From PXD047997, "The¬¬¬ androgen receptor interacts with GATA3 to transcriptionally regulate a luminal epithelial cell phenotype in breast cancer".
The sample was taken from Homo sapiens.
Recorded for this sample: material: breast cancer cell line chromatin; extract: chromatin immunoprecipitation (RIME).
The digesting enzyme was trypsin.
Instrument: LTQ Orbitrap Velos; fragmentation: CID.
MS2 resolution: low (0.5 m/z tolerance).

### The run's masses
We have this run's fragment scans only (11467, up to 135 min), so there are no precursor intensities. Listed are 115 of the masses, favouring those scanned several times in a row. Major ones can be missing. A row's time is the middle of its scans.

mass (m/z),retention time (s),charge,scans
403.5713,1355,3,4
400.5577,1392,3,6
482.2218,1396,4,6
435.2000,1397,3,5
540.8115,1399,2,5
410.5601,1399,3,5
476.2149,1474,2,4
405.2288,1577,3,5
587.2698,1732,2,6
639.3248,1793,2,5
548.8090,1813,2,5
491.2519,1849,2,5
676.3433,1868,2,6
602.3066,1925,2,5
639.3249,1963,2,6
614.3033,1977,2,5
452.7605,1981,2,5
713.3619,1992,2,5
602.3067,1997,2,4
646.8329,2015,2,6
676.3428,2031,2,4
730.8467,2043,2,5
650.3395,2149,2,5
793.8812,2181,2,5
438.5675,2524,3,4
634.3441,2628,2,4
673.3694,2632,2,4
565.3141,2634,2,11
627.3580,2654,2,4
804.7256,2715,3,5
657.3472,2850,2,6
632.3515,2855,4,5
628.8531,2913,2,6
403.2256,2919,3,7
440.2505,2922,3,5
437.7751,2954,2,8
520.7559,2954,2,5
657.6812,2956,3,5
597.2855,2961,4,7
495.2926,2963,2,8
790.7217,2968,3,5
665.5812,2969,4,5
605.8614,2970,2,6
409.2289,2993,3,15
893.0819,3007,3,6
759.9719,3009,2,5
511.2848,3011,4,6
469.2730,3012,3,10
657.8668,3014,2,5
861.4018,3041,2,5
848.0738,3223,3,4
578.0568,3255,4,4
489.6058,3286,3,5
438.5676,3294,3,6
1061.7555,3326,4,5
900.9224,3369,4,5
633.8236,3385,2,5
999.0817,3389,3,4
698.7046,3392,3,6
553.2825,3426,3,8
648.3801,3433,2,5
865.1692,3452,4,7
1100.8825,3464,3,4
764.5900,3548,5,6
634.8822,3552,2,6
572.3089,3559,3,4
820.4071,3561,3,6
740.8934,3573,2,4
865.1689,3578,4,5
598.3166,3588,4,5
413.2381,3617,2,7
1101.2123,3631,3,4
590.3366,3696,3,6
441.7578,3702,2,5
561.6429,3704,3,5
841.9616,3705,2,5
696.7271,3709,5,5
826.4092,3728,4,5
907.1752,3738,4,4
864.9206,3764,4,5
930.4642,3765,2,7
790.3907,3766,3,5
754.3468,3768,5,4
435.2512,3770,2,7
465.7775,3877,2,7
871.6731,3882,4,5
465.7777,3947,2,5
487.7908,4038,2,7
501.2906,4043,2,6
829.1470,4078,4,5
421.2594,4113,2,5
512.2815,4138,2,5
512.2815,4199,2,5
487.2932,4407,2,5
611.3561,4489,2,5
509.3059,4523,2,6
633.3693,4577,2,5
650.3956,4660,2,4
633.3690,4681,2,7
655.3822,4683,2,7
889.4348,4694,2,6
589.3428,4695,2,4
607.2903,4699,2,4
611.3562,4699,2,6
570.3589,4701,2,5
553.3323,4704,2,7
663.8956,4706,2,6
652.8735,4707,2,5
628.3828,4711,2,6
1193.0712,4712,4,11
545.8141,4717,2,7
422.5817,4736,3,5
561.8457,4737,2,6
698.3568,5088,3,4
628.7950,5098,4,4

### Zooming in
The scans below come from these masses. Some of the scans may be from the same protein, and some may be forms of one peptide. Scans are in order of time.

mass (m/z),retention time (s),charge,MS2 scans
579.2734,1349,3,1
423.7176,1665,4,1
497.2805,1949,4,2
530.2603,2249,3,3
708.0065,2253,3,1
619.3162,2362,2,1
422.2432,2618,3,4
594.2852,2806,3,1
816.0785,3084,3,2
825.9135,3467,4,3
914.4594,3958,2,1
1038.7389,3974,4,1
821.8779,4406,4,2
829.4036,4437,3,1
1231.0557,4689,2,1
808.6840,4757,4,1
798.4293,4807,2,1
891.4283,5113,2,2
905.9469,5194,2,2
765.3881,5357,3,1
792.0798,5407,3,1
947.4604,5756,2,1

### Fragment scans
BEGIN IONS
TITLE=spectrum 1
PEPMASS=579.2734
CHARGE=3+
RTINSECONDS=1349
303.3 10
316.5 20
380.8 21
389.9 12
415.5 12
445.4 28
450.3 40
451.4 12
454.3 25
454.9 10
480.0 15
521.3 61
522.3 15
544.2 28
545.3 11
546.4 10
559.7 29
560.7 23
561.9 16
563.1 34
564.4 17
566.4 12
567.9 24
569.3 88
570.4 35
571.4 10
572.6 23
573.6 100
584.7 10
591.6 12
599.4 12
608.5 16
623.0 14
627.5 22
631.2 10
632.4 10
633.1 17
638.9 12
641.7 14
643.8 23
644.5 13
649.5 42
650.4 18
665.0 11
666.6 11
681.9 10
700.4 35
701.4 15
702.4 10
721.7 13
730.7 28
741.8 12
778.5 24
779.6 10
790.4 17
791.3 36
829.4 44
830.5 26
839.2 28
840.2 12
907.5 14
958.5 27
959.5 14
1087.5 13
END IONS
Peptide call: RPAEDMEEEQAFKR
Confidence: 99%
Peak assignments: 303.3 y2, 389.9 y6(2+) or y9(3+), 415.5 b7(2+), 450.3 y3, 451.4 y3 13C, 454.3 b4 or y7(2+), 480.0 b8(2+), 521.3 y4, 522.3 y4 13C, 544.2 b9(2+), 569.3 b5, 570.4 b5 13C, 573.6 precursor-18(3+), 599.4 b10-18(2+), 608.5 b10(2+), 643.8 b11(2+), 649.5 y5, 650.4 y5 13C, 700.4 b6, 701.4 b6 13C, 778.5 y6, 779.6 y6 13C, 790.4 y13(2+), 829.4 b7, 830.5 b7 13C, 907.5 y7, 958.5 b8, 959.5 b8 13C, 1087.5 b9

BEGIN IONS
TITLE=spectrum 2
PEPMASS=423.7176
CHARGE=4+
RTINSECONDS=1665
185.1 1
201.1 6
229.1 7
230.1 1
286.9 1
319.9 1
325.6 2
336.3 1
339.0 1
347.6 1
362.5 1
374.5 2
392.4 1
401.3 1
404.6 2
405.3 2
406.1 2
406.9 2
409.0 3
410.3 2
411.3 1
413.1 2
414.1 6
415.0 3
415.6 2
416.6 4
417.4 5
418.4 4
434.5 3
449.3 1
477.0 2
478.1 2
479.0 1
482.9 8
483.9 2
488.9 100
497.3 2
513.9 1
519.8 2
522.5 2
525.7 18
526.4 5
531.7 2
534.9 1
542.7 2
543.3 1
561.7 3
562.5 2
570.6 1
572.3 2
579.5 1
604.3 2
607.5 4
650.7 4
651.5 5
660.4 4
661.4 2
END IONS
Peptide call: RNVDSSGNKSVLMER
Confidence: 75%
Peak assignments: 488.9 y8(2+), 604.3 y11(2+)

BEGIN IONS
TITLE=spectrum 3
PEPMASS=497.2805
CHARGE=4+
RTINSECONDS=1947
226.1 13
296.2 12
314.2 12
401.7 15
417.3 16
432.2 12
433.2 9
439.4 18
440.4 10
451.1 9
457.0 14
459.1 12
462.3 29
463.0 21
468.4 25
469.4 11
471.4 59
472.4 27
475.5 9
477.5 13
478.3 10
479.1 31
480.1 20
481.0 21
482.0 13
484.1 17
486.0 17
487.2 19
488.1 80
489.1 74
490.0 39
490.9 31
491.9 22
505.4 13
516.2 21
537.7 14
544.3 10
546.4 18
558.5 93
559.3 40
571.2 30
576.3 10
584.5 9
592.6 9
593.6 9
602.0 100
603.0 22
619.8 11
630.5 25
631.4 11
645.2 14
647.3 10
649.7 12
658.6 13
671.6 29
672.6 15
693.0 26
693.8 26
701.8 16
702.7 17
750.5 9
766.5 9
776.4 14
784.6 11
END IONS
Peptide call: PSEPRPSPEPQISIPVKK
Confidence: 90%
Peak assignments: 296.2 b3-18, 314.2 b3, 471.4 y4, 505.4 y9(2+), 537.7 b10(2+), 558.5 y15(3+), 584.5 y5, 602.0 b11(2+), 658.6 b12(2+), 671.6 y6, 672.6 y6 13C, 784.6 y7

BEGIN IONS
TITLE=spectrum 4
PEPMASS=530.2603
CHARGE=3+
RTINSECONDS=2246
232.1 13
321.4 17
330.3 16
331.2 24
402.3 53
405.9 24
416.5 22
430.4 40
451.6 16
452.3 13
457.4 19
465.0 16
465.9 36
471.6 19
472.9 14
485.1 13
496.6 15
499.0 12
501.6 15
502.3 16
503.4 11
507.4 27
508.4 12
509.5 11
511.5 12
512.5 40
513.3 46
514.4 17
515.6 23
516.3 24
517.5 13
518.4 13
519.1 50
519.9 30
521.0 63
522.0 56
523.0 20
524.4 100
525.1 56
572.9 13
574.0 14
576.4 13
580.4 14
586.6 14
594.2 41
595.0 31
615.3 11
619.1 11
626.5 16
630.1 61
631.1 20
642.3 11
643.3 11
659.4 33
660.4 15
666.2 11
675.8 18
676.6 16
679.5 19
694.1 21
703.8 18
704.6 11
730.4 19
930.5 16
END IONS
Peptide call: FYHQPWAQEAVGR
Confidence: 99%
Peak assignments: 232.1 y2, 330.3 y6(2+), 331.2 y3, 402.3 y4, 430.4 b6(2+), 465.9 b7(2+), 507.4 y9(2+), 521.0 b8-18(2+), 524.4 precursor-18(3+), 576.4 b4, 594.2 b9(2+), 630.1 b10(2+), 659.4 y6, 660.4 y6 13C, 679.5 b11(2+), 730.4 y7, 930.5 b7

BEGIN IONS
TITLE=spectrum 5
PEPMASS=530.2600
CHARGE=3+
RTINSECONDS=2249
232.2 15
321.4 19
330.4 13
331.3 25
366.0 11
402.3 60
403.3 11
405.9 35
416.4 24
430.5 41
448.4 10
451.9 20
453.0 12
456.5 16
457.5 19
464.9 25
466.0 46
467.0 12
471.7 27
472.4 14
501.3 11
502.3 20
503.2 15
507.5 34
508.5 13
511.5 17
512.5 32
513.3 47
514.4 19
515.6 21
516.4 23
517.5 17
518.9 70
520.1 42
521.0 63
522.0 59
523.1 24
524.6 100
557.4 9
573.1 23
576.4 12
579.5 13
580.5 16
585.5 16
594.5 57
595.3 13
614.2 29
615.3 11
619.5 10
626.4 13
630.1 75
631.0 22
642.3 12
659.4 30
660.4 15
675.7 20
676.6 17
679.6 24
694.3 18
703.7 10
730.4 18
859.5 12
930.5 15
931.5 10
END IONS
The same precursor as scan 4 and at about the same time. Shared peaks include that scan's b11(2+), y2, y3, y4, y6, y6(2+), y7 and y9(2+).
Peptide call: FYHQPWAQEAVGR
Confidence: 99%
Peak assignments: 232.2 y2, 330.4 y6(2+), 331.3 y3, 366.0 y7(2+), 402.3 y4, 403.3 y4 13C, 430.5 b6(2+), 448.4 b3, 466.0 b7(2+), 507.5 y9(2+), 521.0 b8-18(2+), 524.6 precursor-18(3+), 576.4 b4, 594.5 b9(2+), 630.1 b10(2+), 659.4 y6, 660.4 y6 13C, 679.6 b11(2+), 730.4 y7, 859.5 b6, 930.5 b7, 931.5 b7 13C

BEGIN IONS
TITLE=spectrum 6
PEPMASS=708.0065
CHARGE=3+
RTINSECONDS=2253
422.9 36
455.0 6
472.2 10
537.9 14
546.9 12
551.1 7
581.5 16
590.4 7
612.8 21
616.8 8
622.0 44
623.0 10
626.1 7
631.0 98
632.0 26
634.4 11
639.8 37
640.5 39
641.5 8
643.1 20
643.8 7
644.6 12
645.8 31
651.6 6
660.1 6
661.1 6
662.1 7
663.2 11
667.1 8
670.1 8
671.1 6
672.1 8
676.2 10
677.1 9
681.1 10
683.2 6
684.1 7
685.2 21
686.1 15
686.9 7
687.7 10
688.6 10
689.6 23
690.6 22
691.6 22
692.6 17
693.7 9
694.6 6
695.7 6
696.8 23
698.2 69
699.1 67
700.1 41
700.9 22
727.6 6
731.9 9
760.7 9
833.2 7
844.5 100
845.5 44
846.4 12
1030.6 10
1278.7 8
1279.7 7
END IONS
Peptide call: ALRTDYN(deam)ASVSVPDSSGPER
Confidence: 35%
Peak assignments: 422.9 y8(2+), 472.2 y9(2+), 537.9 b10-18(2+), 546.9 b10(2+), 590.4 b11(2+), 631.0 b12-18(2+), 639.8 b12(2+), 644.6 y13(2+), 833.2 b16(2+), 844.5 y8, 845.5 y8 13C, 1030.6 y10, 1278.7 b12, 1279.7 b12 13C

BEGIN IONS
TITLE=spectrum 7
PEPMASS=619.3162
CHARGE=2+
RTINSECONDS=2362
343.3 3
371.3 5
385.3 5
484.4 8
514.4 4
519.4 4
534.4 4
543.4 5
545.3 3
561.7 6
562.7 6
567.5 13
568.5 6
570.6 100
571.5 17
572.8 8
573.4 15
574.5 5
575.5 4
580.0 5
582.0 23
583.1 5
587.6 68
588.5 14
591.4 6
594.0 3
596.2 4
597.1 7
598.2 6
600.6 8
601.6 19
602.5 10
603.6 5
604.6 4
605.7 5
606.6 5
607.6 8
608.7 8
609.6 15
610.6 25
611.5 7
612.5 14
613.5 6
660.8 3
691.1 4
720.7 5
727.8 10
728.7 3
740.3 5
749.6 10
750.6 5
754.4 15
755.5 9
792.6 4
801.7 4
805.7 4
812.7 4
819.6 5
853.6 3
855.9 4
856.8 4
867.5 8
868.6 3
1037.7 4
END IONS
Peptide call: LKQQQQESAR with a sodium ion in place of a proton (+21.982 Da) (unlocalised)
Confidence: 40%
Peak assignments: 484.4 y4, 609.6 b5-17, 610.6 precursor-18(2+), 612.5 y5, 613.5 y5 13C, 754.4 b6, 755.5 b6 13C

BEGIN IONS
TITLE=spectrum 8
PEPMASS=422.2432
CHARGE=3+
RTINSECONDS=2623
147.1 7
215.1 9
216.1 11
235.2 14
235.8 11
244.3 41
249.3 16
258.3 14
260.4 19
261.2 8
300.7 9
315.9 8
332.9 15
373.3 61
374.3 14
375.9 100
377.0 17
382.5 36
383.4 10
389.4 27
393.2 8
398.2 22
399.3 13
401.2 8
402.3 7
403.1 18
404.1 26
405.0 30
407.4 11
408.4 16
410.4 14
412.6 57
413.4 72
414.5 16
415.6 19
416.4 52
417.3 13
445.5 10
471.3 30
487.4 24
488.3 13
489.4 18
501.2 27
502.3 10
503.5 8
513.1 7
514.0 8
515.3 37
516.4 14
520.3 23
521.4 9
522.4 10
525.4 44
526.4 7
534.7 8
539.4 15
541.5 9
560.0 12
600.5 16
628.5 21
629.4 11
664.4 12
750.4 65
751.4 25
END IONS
Peptide call: SKISVN(deam)DFIIK
Confidence: 80%
Peak assignments: 147.1 y1, 216.1 b2, 258.3 b5(2+), 315.9 b6(2+), 373.3 y3, 374.3 y3 13C, 375.9 y6(2+), 398.2 b4-18, 515.3 b5, 516.4 b5 13C, 520.3 y4, 521.4 y4 13C, 525.4 y9(2+), 560.0 b10(2+), 750.4 y6, 751.4 y6 13C

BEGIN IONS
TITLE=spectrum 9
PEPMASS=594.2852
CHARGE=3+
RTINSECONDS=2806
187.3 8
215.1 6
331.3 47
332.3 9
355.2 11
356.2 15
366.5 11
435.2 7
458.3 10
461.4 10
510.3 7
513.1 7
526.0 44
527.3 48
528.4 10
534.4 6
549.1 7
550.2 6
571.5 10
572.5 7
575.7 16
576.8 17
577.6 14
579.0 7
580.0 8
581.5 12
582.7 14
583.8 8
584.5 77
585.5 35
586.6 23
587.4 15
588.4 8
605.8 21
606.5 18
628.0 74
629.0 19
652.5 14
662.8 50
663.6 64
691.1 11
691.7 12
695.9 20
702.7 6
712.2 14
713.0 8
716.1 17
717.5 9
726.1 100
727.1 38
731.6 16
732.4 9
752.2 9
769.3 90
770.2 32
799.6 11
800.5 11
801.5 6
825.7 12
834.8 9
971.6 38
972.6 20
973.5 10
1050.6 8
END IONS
Peptide call: MFRPMEEEFGPVPSK
Confidence: 99%
Peak assignments: 331.3 y3, 366.5 y7(2+), 435.2 b3, 461.4 b7(2+), 510.3 y5-17, 526.0 b8(2+), 527.3 y5, 528.4 y5 13C, 584.5 y6, 585.5 y6 13C, 628.0 b10(2+), 663.6 b5, 726.1 b12(2+), 731.6 y7, 732.4 y7 13C, 752.2 y13(2+), 825.7 y14(2+), 1050.6 b8

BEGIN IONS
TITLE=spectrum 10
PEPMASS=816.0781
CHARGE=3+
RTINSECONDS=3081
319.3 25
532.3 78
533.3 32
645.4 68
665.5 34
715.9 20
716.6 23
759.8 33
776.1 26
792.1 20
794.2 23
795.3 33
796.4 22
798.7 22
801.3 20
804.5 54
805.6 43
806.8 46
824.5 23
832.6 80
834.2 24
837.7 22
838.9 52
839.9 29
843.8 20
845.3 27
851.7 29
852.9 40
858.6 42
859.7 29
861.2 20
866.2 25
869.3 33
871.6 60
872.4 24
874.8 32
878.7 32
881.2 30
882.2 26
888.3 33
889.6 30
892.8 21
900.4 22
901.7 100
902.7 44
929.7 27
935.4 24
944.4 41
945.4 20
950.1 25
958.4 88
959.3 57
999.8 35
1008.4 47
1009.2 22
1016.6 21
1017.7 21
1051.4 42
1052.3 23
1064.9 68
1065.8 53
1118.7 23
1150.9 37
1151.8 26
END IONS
Peptide call: NGFIQSLKDDPSQSANVLGEAQK
Confidence: 99%
Peak assignments: 319.3 b3, 532.3 y5, 533.3 y5 13C, 645.4 y6, 715.9 b13(2+), 759.8 b14(2+), 795.3 b15(2+), 858.6 y8, 859.7 y8 13C, 900.4 y17(2+), 901.7 b17(2+), 929.7 y9, 944.4 y18(2+), 958.4 b18(2+), 1008.4 y19(2+), 1016.6 y10, 1051.4 b20(2+), 1064.9 y20(2+), 1118.7 b10, 1150.9 b22(2+)

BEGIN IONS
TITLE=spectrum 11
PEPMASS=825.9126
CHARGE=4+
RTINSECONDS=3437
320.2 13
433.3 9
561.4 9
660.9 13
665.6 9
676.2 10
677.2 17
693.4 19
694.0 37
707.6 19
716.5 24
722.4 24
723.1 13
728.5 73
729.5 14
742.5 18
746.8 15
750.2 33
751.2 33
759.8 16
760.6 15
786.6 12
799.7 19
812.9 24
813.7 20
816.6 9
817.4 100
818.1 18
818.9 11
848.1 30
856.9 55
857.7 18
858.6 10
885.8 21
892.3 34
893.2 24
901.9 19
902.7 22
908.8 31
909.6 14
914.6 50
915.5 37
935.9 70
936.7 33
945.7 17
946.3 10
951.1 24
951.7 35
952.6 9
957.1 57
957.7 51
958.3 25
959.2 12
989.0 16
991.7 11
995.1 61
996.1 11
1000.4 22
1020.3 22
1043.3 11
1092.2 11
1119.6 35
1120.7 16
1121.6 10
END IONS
Peptide call: N(deam)GFIQSLKDDPSQSANVLGEAQKLNDSQAPK
Confidence: 90%
Also possible: NGFIQSLKDDPSQSAN(deam)VLGEAQKLNDSQAPK 5%
Positional isomers that this scan does not fully resolve.
Peak assignments (top candidate): 320.2 b3, 433.3 b4, 561.4 b5, 693.4 y13(2+), 716.5 b13(2+), 750.2 y14(2+), 799.7 y15(2+), 856.9 y16(2+), 892.3 y17(2+), 901.9 b17(2+), 935.9 y18(2+), 957.1 y27(3+), 1000.4 y9, 1119.6 b10, 1120.7 b10 13C

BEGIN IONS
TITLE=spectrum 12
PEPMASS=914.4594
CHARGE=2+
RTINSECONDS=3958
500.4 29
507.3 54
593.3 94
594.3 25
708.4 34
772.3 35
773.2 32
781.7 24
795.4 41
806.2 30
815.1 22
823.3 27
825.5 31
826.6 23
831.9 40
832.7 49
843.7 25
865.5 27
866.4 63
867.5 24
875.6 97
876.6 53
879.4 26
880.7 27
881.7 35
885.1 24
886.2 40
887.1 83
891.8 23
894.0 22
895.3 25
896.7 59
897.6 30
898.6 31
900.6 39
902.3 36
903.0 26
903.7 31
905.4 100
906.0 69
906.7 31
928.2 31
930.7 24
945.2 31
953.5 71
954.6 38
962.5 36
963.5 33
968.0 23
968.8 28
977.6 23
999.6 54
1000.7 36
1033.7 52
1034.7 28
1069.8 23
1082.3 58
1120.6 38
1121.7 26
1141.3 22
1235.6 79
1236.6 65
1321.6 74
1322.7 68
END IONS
Peptide call: QAPPLPTGLSASDPGTATF
Confidence: 90%
Peak assignments: 507.3 b5, 593.3 y6, 594.3 y6 13C, 708.4 y7, 795.4 y8, 866.4 y9, 867.5 y9 13C, 875.6 b9, 876.6 b9 13C, 905.4 precursor-18(2+), 953.5 y10, 954.6 y10 13C, 962.5 b10, 1033.7 b11, 1034.7 b11 13C, 1120.6 b12, 1121.7 b12 13C, 1235.6 b13, 1236.6 b13 13C, 1321.6 y14, 1322.7 y14 13C

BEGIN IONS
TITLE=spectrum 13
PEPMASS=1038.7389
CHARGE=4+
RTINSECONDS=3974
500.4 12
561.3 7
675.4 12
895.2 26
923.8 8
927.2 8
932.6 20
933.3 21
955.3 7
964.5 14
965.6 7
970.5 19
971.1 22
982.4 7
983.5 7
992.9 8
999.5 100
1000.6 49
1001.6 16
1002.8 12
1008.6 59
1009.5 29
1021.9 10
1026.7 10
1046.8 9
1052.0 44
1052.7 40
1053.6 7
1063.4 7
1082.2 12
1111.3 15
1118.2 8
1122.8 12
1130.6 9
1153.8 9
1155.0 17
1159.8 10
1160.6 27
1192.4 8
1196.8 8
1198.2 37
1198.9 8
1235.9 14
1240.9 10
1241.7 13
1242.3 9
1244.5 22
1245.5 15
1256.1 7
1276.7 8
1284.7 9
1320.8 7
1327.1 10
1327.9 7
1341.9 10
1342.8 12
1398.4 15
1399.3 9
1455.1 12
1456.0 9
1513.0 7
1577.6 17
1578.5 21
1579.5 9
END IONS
Peptide call: LNESQAPKADNNFNKEQQN(deam)AFYEILNMPNLNEEQR
Confidence: 15%
Also possible: LN(deam)ESQAPKADNNFNKEQQNAFYEILNMPNLNEEQR 15%; LNESQAPKADNN(deam)FNKEQQNAFYEILNMPNLNEEQR 15%; LNESQAPKADN(deam)NFNKEQQNAFYEILNMPNLNEEQR 15%
Positional isomers that this scan does not fully resolve.
Peak assignments (top candidate): 500.4 y8(2+), 561.3 y4, 675.4 y5, 932.6 b24(3+), 955.3 y15(2+), 970.5 b25(3+), 982.4 y8-17, 999.5 y8, 1000.6 y8 13C, 1008.6 b26(3+), 1052.0 b27(3+), 1130.6 y9, 1198.2 b31(3+), 1240.9 y20(2+) or b32(3+), 1244.5 y10, 1245.5 y10 13C, 1341.9 b23(2+), 1398.4 b24(2+), 1455.1 b25(2+), 1577.6 b27(2+)

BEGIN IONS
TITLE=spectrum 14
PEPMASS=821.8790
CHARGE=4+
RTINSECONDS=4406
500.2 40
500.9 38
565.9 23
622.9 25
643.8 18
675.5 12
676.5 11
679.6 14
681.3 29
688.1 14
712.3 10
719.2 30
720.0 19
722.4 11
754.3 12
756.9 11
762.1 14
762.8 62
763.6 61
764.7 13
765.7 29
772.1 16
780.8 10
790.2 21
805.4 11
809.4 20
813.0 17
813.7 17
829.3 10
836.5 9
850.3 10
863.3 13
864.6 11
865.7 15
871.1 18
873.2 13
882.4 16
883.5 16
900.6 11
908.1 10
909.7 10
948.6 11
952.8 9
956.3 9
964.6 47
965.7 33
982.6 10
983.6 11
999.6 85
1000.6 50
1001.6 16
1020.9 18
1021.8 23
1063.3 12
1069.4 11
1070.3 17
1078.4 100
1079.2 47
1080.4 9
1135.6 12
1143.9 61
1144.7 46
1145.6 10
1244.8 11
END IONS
Peptide call: ADN(deam)NFNKEQQNAFYEILNMPNLNEEQR
Confidence: 20%
Also possible: ADNN(deam)FNKEQQNAFYEILNMPNLNEEQR 20%; ADNNFN(deam)KEQQNAFYEILNMPNLNEEQR 20%; ADNNFNKEQQN(deam)AFYEILNMPNLNEEQR 15%
Positional isomers that this scan does not fully resolve.
Peak assignments (top candidate): 500.2 y8(2+), 622.9 y10(2+), 762.1 b13(2+), 805.4 b7, 908.1 b15(2+), 964.6 b16(2+), 999.6 y8, 1000.6 y8 13C, 1020.9 b17(2+), 1078.4 b18(2+), 1143.9 b19(2+)

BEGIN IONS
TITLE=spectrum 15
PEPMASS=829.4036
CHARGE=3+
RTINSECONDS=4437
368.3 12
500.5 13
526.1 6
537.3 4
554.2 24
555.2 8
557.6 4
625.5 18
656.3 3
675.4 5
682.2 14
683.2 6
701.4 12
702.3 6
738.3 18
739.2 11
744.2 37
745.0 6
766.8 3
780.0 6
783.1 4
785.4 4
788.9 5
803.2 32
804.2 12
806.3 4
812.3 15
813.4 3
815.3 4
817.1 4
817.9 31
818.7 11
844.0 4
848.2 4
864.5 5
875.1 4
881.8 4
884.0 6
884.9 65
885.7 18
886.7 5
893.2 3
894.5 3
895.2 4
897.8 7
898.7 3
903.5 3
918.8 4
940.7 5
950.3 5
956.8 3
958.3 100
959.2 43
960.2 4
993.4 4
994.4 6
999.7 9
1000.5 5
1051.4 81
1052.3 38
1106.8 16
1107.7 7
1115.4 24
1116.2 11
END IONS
Peptide call: EQQN(deam)AFYEILHLPNLNEEQR
Confidence: 60%
Also possible: EQQNAFYEILHLPN(deam)LNEEQR 20%; EQQNAFYEILHLPNLN(deam)EEQR 5%
Positional isomers that this scan does not fully resolve.
Peak assignments (top candidate): 500.5 y8(2+), 554.2 b5-18, 625.5 y10(2+), 675.4 y5, 682.2 y11(2+), 701.4 b6-18 or y17(3+), 744.2 b12(2+) or y18(3+), 803.2 y13(2+), 884.9 y14(2+), 958.3 y15(2+), 994.4 b8-17, 999.7 y8, 1000.5 y8 13C, 1051.4 y17(2+), 1115.4 y18(2+)

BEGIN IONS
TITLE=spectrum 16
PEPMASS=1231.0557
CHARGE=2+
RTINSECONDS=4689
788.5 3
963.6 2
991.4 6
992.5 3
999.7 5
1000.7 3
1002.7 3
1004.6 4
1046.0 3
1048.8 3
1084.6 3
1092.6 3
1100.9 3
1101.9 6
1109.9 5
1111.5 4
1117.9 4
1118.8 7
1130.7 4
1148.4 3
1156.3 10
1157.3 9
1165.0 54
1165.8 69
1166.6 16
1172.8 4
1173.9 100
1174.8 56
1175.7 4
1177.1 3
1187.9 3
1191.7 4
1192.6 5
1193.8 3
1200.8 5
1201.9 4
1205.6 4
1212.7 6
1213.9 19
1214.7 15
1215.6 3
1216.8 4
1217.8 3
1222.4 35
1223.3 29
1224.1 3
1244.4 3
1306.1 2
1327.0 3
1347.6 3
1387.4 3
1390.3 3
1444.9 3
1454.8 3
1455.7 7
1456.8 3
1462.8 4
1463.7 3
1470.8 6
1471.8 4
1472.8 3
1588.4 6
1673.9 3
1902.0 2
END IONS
Peptide call: no peptide assigned

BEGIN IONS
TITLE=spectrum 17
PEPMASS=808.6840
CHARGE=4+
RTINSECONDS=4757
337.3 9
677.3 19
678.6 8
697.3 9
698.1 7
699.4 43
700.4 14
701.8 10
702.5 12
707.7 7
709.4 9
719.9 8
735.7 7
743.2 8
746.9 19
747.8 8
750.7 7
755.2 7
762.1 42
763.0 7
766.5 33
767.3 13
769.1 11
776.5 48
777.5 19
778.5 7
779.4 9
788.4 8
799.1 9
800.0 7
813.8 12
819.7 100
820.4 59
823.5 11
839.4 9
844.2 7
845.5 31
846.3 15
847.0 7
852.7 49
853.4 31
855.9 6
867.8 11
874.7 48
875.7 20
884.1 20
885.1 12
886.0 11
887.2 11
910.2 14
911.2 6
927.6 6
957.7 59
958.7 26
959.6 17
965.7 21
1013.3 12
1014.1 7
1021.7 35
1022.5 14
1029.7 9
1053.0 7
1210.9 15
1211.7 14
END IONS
Peptide call: VAPAPAAVVPPTGPGMAPVPTGVFTDIPISNIR with a sodium ion in place of a proton (+21.982 Da); the site is not settled
Confidence: 40%
Peak assignments: 677.3 b8 or y12(2+), 699.4 y6, 700.4 y6 13C, 707.7 b16(2+), 743.2 b17(2+), 776.5 b9, 777.5 b9 13C, 874.7 y16(2+), 910.2 y17(2+), 1210.9 b26(2+)

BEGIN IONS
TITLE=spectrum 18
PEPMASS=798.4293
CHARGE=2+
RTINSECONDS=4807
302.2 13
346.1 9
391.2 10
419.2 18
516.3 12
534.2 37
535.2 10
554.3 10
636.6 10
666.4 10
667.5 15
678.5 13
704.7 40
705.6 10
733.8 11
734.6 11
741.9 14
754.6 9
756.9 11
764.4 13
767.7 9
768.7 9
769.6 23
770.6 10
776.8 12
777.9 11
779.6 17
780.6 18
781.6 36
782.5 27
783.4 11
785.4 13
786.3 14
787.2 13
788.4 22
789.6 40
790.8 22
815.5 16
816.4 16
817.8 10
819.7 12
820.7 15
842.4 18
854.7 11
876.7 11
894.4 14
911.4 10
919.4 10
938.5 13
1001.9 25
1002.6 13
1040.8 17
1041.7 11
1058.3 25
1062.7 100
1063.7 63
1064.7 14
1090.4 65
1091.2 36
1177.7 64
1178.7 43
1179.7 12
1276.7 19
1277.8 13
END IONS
Peptide call: STMVDPAINLFFLK
Confidence: 99%
Peak assignments: 302.2 b3-18, 391.2 a4, 419.2 b4, 516.3 b5-18, 534.2 b5, 535.2 b5 13C, 554.3 y4, 667.5 y5, 704.7 y12(2+), 781.6 y6, 789.6 precursor-18(2+), 815.5 b8, 894.4 y7, 911.4 b9-18, 1062.7 y9, 1063.7 y9 13C, 1177.7 y10, 1178.7 y10 13C, 1276.7 y11, 1277.8 y11 13C

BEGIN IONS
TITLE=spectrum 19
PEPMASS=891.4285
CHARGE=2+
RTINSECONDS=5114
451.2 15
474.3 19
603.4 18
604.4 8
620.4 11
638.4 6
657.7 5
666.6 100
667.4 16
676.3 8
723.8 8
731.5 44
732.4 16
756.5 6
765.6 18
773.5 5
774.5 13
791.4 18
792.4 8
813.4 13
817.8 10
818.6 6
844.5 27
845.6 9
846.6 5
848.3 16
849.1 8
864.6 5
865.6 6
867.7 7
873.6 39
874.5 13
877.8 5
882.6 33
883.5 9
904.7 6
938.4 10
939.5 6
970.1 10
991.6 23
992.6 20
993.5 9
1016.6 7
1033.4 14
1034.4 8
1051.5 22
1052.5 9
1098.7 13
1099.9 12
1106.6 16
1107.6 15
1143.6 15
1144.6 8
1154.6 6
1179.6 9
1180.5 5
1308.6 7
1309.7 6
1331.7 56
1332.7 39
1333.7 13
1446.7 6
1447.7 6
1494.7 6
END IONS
Peptide call: FSTDPQDFIQEWLR
Confidence: 99%
Peak assignments: 451.2 b4, 474.3 y3, 603.4 y4, 604.4 y4 13C, 666.6 y10(2+), 676.3 b6, 723.8 y11(2+), 731.5 y5, 732.4 y5 13C, 774.5 y12(2+), 791.4 b7, 792.4 b7 13C, 844.5 y6, 845.6 y6 13C, 882.6 precursor-18(2+), 938.4 b8, 939.5 b8 13C, 991.6 y7, 1033.4 b9-18, 1034.4 b9-18 13C, 1051.5 b9, 1052.5 b9 13C, 1106.6 y8, 1179.6 b10, 1180.5 b10 13C, 1308.6 b11, 1309.7 b11 13C, 1331.7 y10, 1332.7 y10 13C, 1446.7 y11, 1447.7 y11 13C, 1494.7 b12

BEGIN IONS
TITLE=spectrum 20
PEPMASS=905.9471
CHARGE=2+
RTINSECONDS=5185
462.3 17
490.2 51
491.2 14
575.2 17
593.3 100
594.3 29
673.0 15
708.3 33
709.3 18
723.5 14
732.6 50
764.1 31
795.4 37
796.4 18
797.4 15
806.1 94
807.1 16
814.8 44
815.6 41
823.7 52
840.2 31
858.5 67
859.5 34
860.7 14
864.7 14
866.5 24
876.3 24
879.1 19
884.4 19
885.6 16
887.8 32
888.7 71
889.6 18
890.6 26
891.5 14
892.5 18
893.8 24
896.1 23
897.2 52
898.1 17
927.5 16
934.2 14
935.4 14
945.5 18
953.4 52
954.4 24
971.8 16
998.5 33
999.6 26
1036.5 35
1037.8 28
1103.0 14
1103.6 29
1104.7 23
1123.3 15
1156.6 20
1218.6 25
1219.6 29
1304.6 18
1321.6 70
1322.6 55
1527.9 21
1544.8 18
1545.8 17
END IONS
Compared with scan 12, the neutral mass is about 17.02 Da lighter. Shared peaks include scan 12's y6, y7, y8, y9, y10 and y14. Moved by the same mass: scan 12's b5 to 490.2, b9 to 858.5, b10 to 945.5, b12 to 1103.6, b13 to 1218.6.
Peptide call: (pyro)-QAPPLPTGLSASDPGTATF
Confidence: 90%
Peak assignments: 462.3 a5, 490.2 b5, 491.2 b5 13C, 575.2 y6-18, 593.3 y6, 594.3 y6 13C, 708.3 y7, 709.3 y7 13C, 795.4 y8, 796.4 y8 13C, 858.5 b9, 859.5 b9 13C, 866.5 y9, 897.2 precursor-18(2+), 927.5 b10-18, 945.5 b10, 953.4 y10, 954.4 y10 13C, 1103.6 b12, 1104.7 b12 13C, 1218.6 b13, 1321.6 y14, 1322.6 y14 13C, 1544.8 b17, 1545.8 b17 13C

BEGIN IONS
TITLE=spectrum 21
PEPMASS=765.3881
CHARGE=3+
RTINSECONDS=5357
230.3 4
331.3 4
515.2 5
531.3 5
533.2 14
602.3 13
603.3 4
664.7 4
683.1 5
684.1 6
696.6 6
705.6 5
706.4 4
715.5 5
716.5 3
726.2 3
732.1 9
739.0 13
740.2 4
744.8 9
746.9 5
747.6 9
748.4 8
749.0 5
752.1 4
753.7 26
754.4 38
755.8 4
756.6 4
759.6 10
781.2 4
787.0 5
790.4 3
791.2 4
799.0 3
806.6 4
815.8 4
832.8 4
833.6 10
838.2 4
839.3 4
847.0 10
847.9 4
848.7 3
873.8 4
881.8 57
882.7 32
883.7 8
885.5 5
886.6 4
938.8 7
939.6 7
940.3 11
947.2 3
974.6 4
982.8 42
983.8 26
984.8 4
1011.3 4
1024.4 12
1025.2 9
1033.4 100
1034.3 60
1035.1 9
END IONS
Peptide call: no confident match

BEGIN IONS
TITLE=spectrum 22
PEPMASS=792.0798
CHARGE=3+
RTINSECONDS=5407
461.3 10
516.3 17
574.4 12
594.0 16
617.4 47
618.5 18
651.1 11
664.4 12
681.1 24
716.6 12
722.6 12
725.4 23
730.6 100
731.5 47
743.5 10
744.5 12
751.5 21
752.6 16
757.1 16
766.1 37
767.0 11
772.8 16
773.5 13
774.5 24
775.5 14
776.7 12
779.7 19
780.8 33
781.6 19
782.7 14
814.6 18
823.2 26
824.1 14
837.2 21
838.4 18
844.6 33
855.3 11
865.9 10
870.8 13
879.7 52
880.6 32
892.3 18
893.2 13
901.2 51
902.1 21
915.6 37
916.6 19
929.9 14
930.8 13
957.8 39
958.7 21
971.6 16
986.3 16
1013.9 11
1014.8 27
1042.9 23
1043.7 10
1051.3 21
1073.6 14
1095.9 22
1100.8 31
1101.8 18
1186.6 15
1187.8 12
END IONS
Peptide call: LAYLLQQTDEYVANLTELVR with a sodium ion in place of a proton (+21.982 Da); the site is not settled
Confidence: 90%
Peak assignments: 461.3 b4, 516.3 y4, 574.4 b5, 617.4 y5, 618.5 y5 13C, 681.1 b11(2+), 722.6 y12(2+), 730.6 y6 or b12(2+), 766.1 b13(2+), 823.2 b14(2+), 837.2 y14(2+), 844.6 y7, 879.7 b15(2+), 901.2 y15(2+), 915.6 y8, 916.6 y8 13C, 957.8 y16(2+), 1014.8 y9, 1051.3 b18(2+), 1095.9 y18(2+), 1100.8 b19(2+)

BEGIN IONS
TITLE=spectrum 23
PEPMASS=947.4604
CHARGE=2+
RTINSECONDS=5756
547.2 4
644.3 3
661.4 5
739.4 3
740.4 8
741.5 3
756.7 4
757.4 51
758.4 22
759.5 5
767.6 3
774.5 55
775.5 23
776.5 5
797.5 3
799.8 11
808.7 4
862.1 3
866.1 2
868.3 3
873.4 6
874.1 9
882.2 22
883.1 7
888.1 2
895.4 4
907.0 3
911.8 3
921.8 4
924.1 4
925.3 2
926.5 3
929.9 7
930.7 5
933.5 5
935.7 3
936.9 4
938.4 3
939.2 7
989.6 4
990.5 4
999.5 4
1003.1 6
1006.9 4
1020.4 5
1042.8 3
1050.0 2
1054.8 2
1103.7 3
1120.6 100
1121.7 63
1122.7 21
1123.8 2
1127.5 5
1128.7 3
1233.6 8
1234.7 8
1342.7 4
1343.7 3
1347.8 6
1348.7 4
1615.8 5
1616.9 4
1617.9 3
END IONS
Peptide call: DGNFLNIPQQSQSWFL
Confidence: 90%
Peak assignments: 547.2 b5, 644.3 b6-17, 661.4 b6, 757.4 b7-17, 758.4 b7-17 13C, 767.6 y6, 774.5 b7, 775.5 b7 13C, 999.5 b9, 1120.6 y9, 1121.7 y9 13C, 1233.6 y10, 1342.7 b12, 1343.7 b12 13C, 1347.8 y11, 1348.7 y11 13C, 1615.8 b14, 1616.9 b14 13C

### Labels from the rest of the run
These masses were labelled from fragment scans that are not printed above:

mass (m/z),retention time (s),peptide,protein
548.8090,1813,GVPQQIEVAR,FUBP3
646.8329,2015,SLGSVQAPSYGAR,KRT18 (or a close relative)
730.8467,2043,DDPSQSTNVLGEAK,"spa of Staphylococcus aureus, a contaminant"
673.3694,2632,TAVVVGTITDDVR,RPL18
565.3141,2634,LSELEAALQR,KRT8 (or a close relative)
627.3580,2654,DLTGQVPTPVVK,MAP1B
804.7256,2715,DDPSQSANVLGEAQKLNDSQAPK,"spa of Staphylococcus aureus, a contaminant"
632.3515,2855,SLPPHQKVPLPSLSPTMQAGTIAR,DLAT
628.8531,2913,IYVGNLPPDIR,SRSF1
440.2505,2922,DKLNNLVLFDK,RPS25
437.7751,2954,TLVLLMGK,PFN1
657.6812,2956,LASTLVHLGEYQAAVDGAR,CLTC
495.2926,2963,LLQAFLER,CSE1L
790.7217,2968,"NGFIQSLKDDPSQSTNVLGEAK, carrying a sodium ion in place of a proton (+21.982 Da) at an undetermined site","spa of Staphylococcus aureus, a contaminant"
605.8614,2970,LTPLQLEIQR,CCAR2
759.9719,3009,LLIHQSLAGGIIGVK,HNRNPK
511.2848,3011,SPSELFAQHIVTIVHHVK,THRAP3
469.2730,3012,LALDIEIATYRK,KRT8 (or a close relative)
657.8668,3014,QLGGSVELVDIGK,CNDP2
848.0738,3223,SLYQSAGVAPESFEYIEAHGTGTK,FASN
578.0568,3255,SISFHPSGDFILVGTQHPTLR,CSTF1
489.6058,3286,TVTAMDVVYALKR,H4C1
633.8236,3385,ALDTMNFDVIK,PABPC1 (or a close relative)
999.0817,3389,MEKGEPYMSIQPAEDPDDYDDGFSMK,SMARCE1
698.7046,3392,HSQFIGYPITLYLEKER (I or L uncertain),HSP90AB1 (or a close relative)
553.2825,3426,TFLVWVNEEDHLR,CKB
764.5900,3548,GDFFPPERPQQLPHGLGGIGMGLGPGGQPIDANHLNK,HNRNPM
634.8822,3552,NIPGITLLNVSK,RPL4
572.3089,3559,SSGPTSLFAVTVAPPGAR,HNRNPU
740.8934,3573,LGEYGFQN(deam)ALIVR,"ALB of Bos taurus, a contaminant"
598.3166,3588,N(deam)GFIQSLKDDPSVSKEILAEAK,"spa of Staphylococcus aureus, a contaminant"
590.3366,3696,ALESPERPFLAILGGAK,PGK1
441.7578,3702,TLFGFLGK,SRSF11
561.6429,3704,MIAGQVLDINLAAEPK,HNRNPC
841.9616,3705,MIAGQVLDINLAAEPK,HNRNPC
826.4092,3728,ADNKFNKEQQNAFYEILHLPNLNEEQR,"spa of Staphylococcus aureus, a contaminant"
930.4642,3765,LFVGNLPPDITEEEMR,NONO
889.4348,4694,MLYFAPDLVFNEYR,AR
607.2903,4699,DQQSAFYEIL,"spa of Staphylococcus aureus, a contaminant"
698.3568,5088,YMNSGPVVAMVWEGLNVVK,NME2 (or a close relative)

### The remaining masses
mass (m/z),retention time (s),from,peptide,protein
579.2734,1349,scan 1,RPAEDMEEEQAFKR,HNRNPK
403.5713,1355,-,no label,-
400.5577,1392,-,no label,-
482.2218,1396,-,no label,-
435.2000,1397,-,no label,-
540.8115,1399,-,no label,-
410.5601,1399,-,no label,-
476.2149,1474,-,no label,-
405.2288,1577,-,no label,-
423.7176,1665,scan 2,RNVDSSGNKSVLMER (uncertain),"SAFB, if the peptide is right"
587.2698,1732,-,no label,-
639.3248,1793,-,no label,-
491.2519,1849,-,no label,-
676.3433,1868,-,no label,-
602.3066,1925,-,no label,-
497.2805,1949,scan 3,PSEPRPSPEPQISIPVKK,PDHX
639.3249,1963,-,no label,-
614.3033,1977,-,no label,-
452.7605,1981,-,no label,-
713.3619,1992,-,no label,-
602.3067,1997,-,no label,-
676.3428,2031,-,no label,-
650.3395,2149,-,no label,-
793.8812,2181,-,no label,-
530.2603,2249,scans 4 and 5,FYHQPWAQEAVGR,SMARCD2
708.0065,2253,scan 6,ALRTDYN(deam)ASVSVPDSSGPER (only a guess),"HNRNPK, if the peptide is right"
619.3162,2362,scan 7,LKQQQQESAR with a sodium ion in place of a proton (+21.982 Da); the site is not settled (only a guess),"WTAP, if the peptide is right"
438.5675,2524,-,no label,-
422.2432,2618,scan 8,SKISVN(deam)DFIIK (uncertain),"DLAT, if the peptide is right"
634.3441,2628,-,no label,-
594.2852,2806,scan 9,MFRPMEEEFGPVPSK,GRHL2
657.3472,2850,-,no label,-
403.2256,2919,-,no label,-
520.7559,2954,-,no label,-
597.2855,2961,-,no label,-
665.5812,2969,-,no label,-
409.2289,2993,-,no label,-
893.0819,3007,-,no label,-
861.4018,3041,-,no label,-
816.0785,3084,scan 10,NGFIQSLKDDPSQSANVLGEAQK,"spa of Staphylococcus aureus, a contaminant"
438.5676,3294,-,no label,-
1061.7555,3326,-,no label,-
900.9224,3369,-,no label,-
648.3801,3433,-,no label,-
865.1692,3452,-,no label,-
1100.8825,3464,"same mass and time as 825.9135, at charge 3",N(deam)GFIQSLKDDPSQSANVLGEAQKLNDSQAPK (site uncertain),"spa of Staphylococcus aureus, a contaminant"
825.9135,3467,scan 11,N(deam)GFIQSLKDDPSQSANVLGEAQKLNDSQAPK (site uncertain),"spa of Staphylococcus aureus, a contaminant"
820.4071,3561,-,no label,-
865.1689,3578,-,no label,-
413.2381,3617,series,"probably a PEG-type polymer or detergent, in a series 44.026 Da apart in neutral mass",-
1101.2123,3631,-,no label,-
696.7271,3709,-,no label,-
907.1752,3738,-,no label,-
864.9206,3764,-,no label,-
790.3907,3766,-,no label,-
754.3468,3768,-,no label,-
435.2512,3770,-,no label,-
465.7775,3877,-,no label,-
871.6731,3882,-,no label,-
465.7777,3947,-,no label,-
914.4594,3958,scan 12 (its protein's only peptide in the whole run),QAPPLPTGLSASDPGTATF,NFIX (or a close relative) (rests on one peptide)
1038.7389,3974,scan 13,LNESQAPKADNNFNKEQQN(deam)AFYEILNMPNLNEEQR (only a guess),"spa of Staphylococcus aureus, a contaminant, if the peptide is right"
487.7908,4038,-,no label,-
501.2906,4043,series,"probably a PEG-type polymer or detergent, in a series 44.026 Da apart in neutral mass",-
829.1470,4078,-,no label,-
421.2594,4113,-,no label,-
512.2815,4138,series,"probably a PEG-type polymer or detergent, in a series 44.026 Da apart in neutral mass",-
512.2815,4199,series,"probably a PEG-type polymer or detergent, in a series 44.026 Da apart in neutral mass",-
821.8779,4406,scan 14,ADN(deam)NFNKEQQNAFYEILNMPNLNEEQR (only a guess),"spa of Staphylococcus aureus, a contaminant, if the peptide is right"
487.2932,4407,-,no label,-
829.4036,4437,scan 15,EQQN(deam)AFYEILHLPNLNEEQR (site uncertain),"spa of Staphylococcus aureus, a contaminant"
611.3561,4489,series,"probably a PEG-type polymer or detergent, in a series 44.026 Da apart in neutral mass",-
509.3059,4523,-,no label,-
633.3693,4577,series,"probably a PEG-type polymer or detergent, in a series 44.026 Da apart in neutral mass",-
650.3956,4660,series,"probably a PEG-type polymer or detergent, in a series 44.026 Da apart in neutral mass",-
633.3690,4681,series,"probably a PEG-type polymer or detergent, in a series 44.026 Da apart in neutral mass",-
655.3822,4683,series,"probably a PEG-type polymer or detergent, in a series 44.026 Da apart in neutral mass",-
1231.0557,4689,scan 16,no label,-
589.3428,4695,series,"probably a PEG-type polymer or detergent, in a series 44.026 Da apart in neutral mass",-
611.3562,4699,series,"probably a PEG-type polymer or detergent, in a series 44.026 Da apart in neutral mass",-
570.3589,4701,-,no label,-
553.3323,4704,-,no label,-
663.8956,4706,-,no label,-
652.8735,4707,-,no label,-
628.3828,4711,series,"probably a PEG-type polymer or detergent, in a series 44.026 Da apart in neutral mass",-
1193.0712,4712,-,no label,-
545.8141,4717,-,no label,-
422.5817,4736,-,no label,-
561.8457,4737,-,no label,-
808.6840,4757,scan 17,VAPAPAAVVPPTGPGMAPVPTGVFTDIPISNIR with a sodium ion in place of a proton (+21.982 Da) (unlocalised) (only a guess),"DLAT, if the peptide is right"
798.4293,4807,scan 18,STMVDPAINLFFLK,WTAP
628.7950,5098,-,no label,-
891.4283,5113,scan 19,FSTDPQDFIQEWLR,SMARCD2
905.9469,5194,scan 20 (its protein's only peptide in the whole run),(pyro)-QAPPLPTGLSASDPGTATF,NFIX (or a close relative) (rests on one peptide)
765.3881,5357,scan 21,no label,-
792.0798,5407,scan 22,LAYLLQQTDEYVANLTELVR with a sodium ion in place of a proton (+21.982 Da) (unlocalised),SMARCA4
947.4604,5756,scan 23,DGNFLNIPQQSQSWFL,NFIX

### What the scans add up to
- Scans 4, 5 and 19: 2 peptides of SWI/SNF-related matrix-associated actin-dependent regulator of chromatin subfamily D member 2 (SMARCD2, Q92925). These scans cover residues 460-473 and 497-509 of its 531 residues.
- Scans 10, 11 and 15: 3 peptides of Immunoglobulin G-binding protein A (spa, P38507, Staphylococcus aureus), a common contaminant. These scans cover residues 62-92 and 219-238 of its 508 residues. Scans 13 and 14 may belong here too.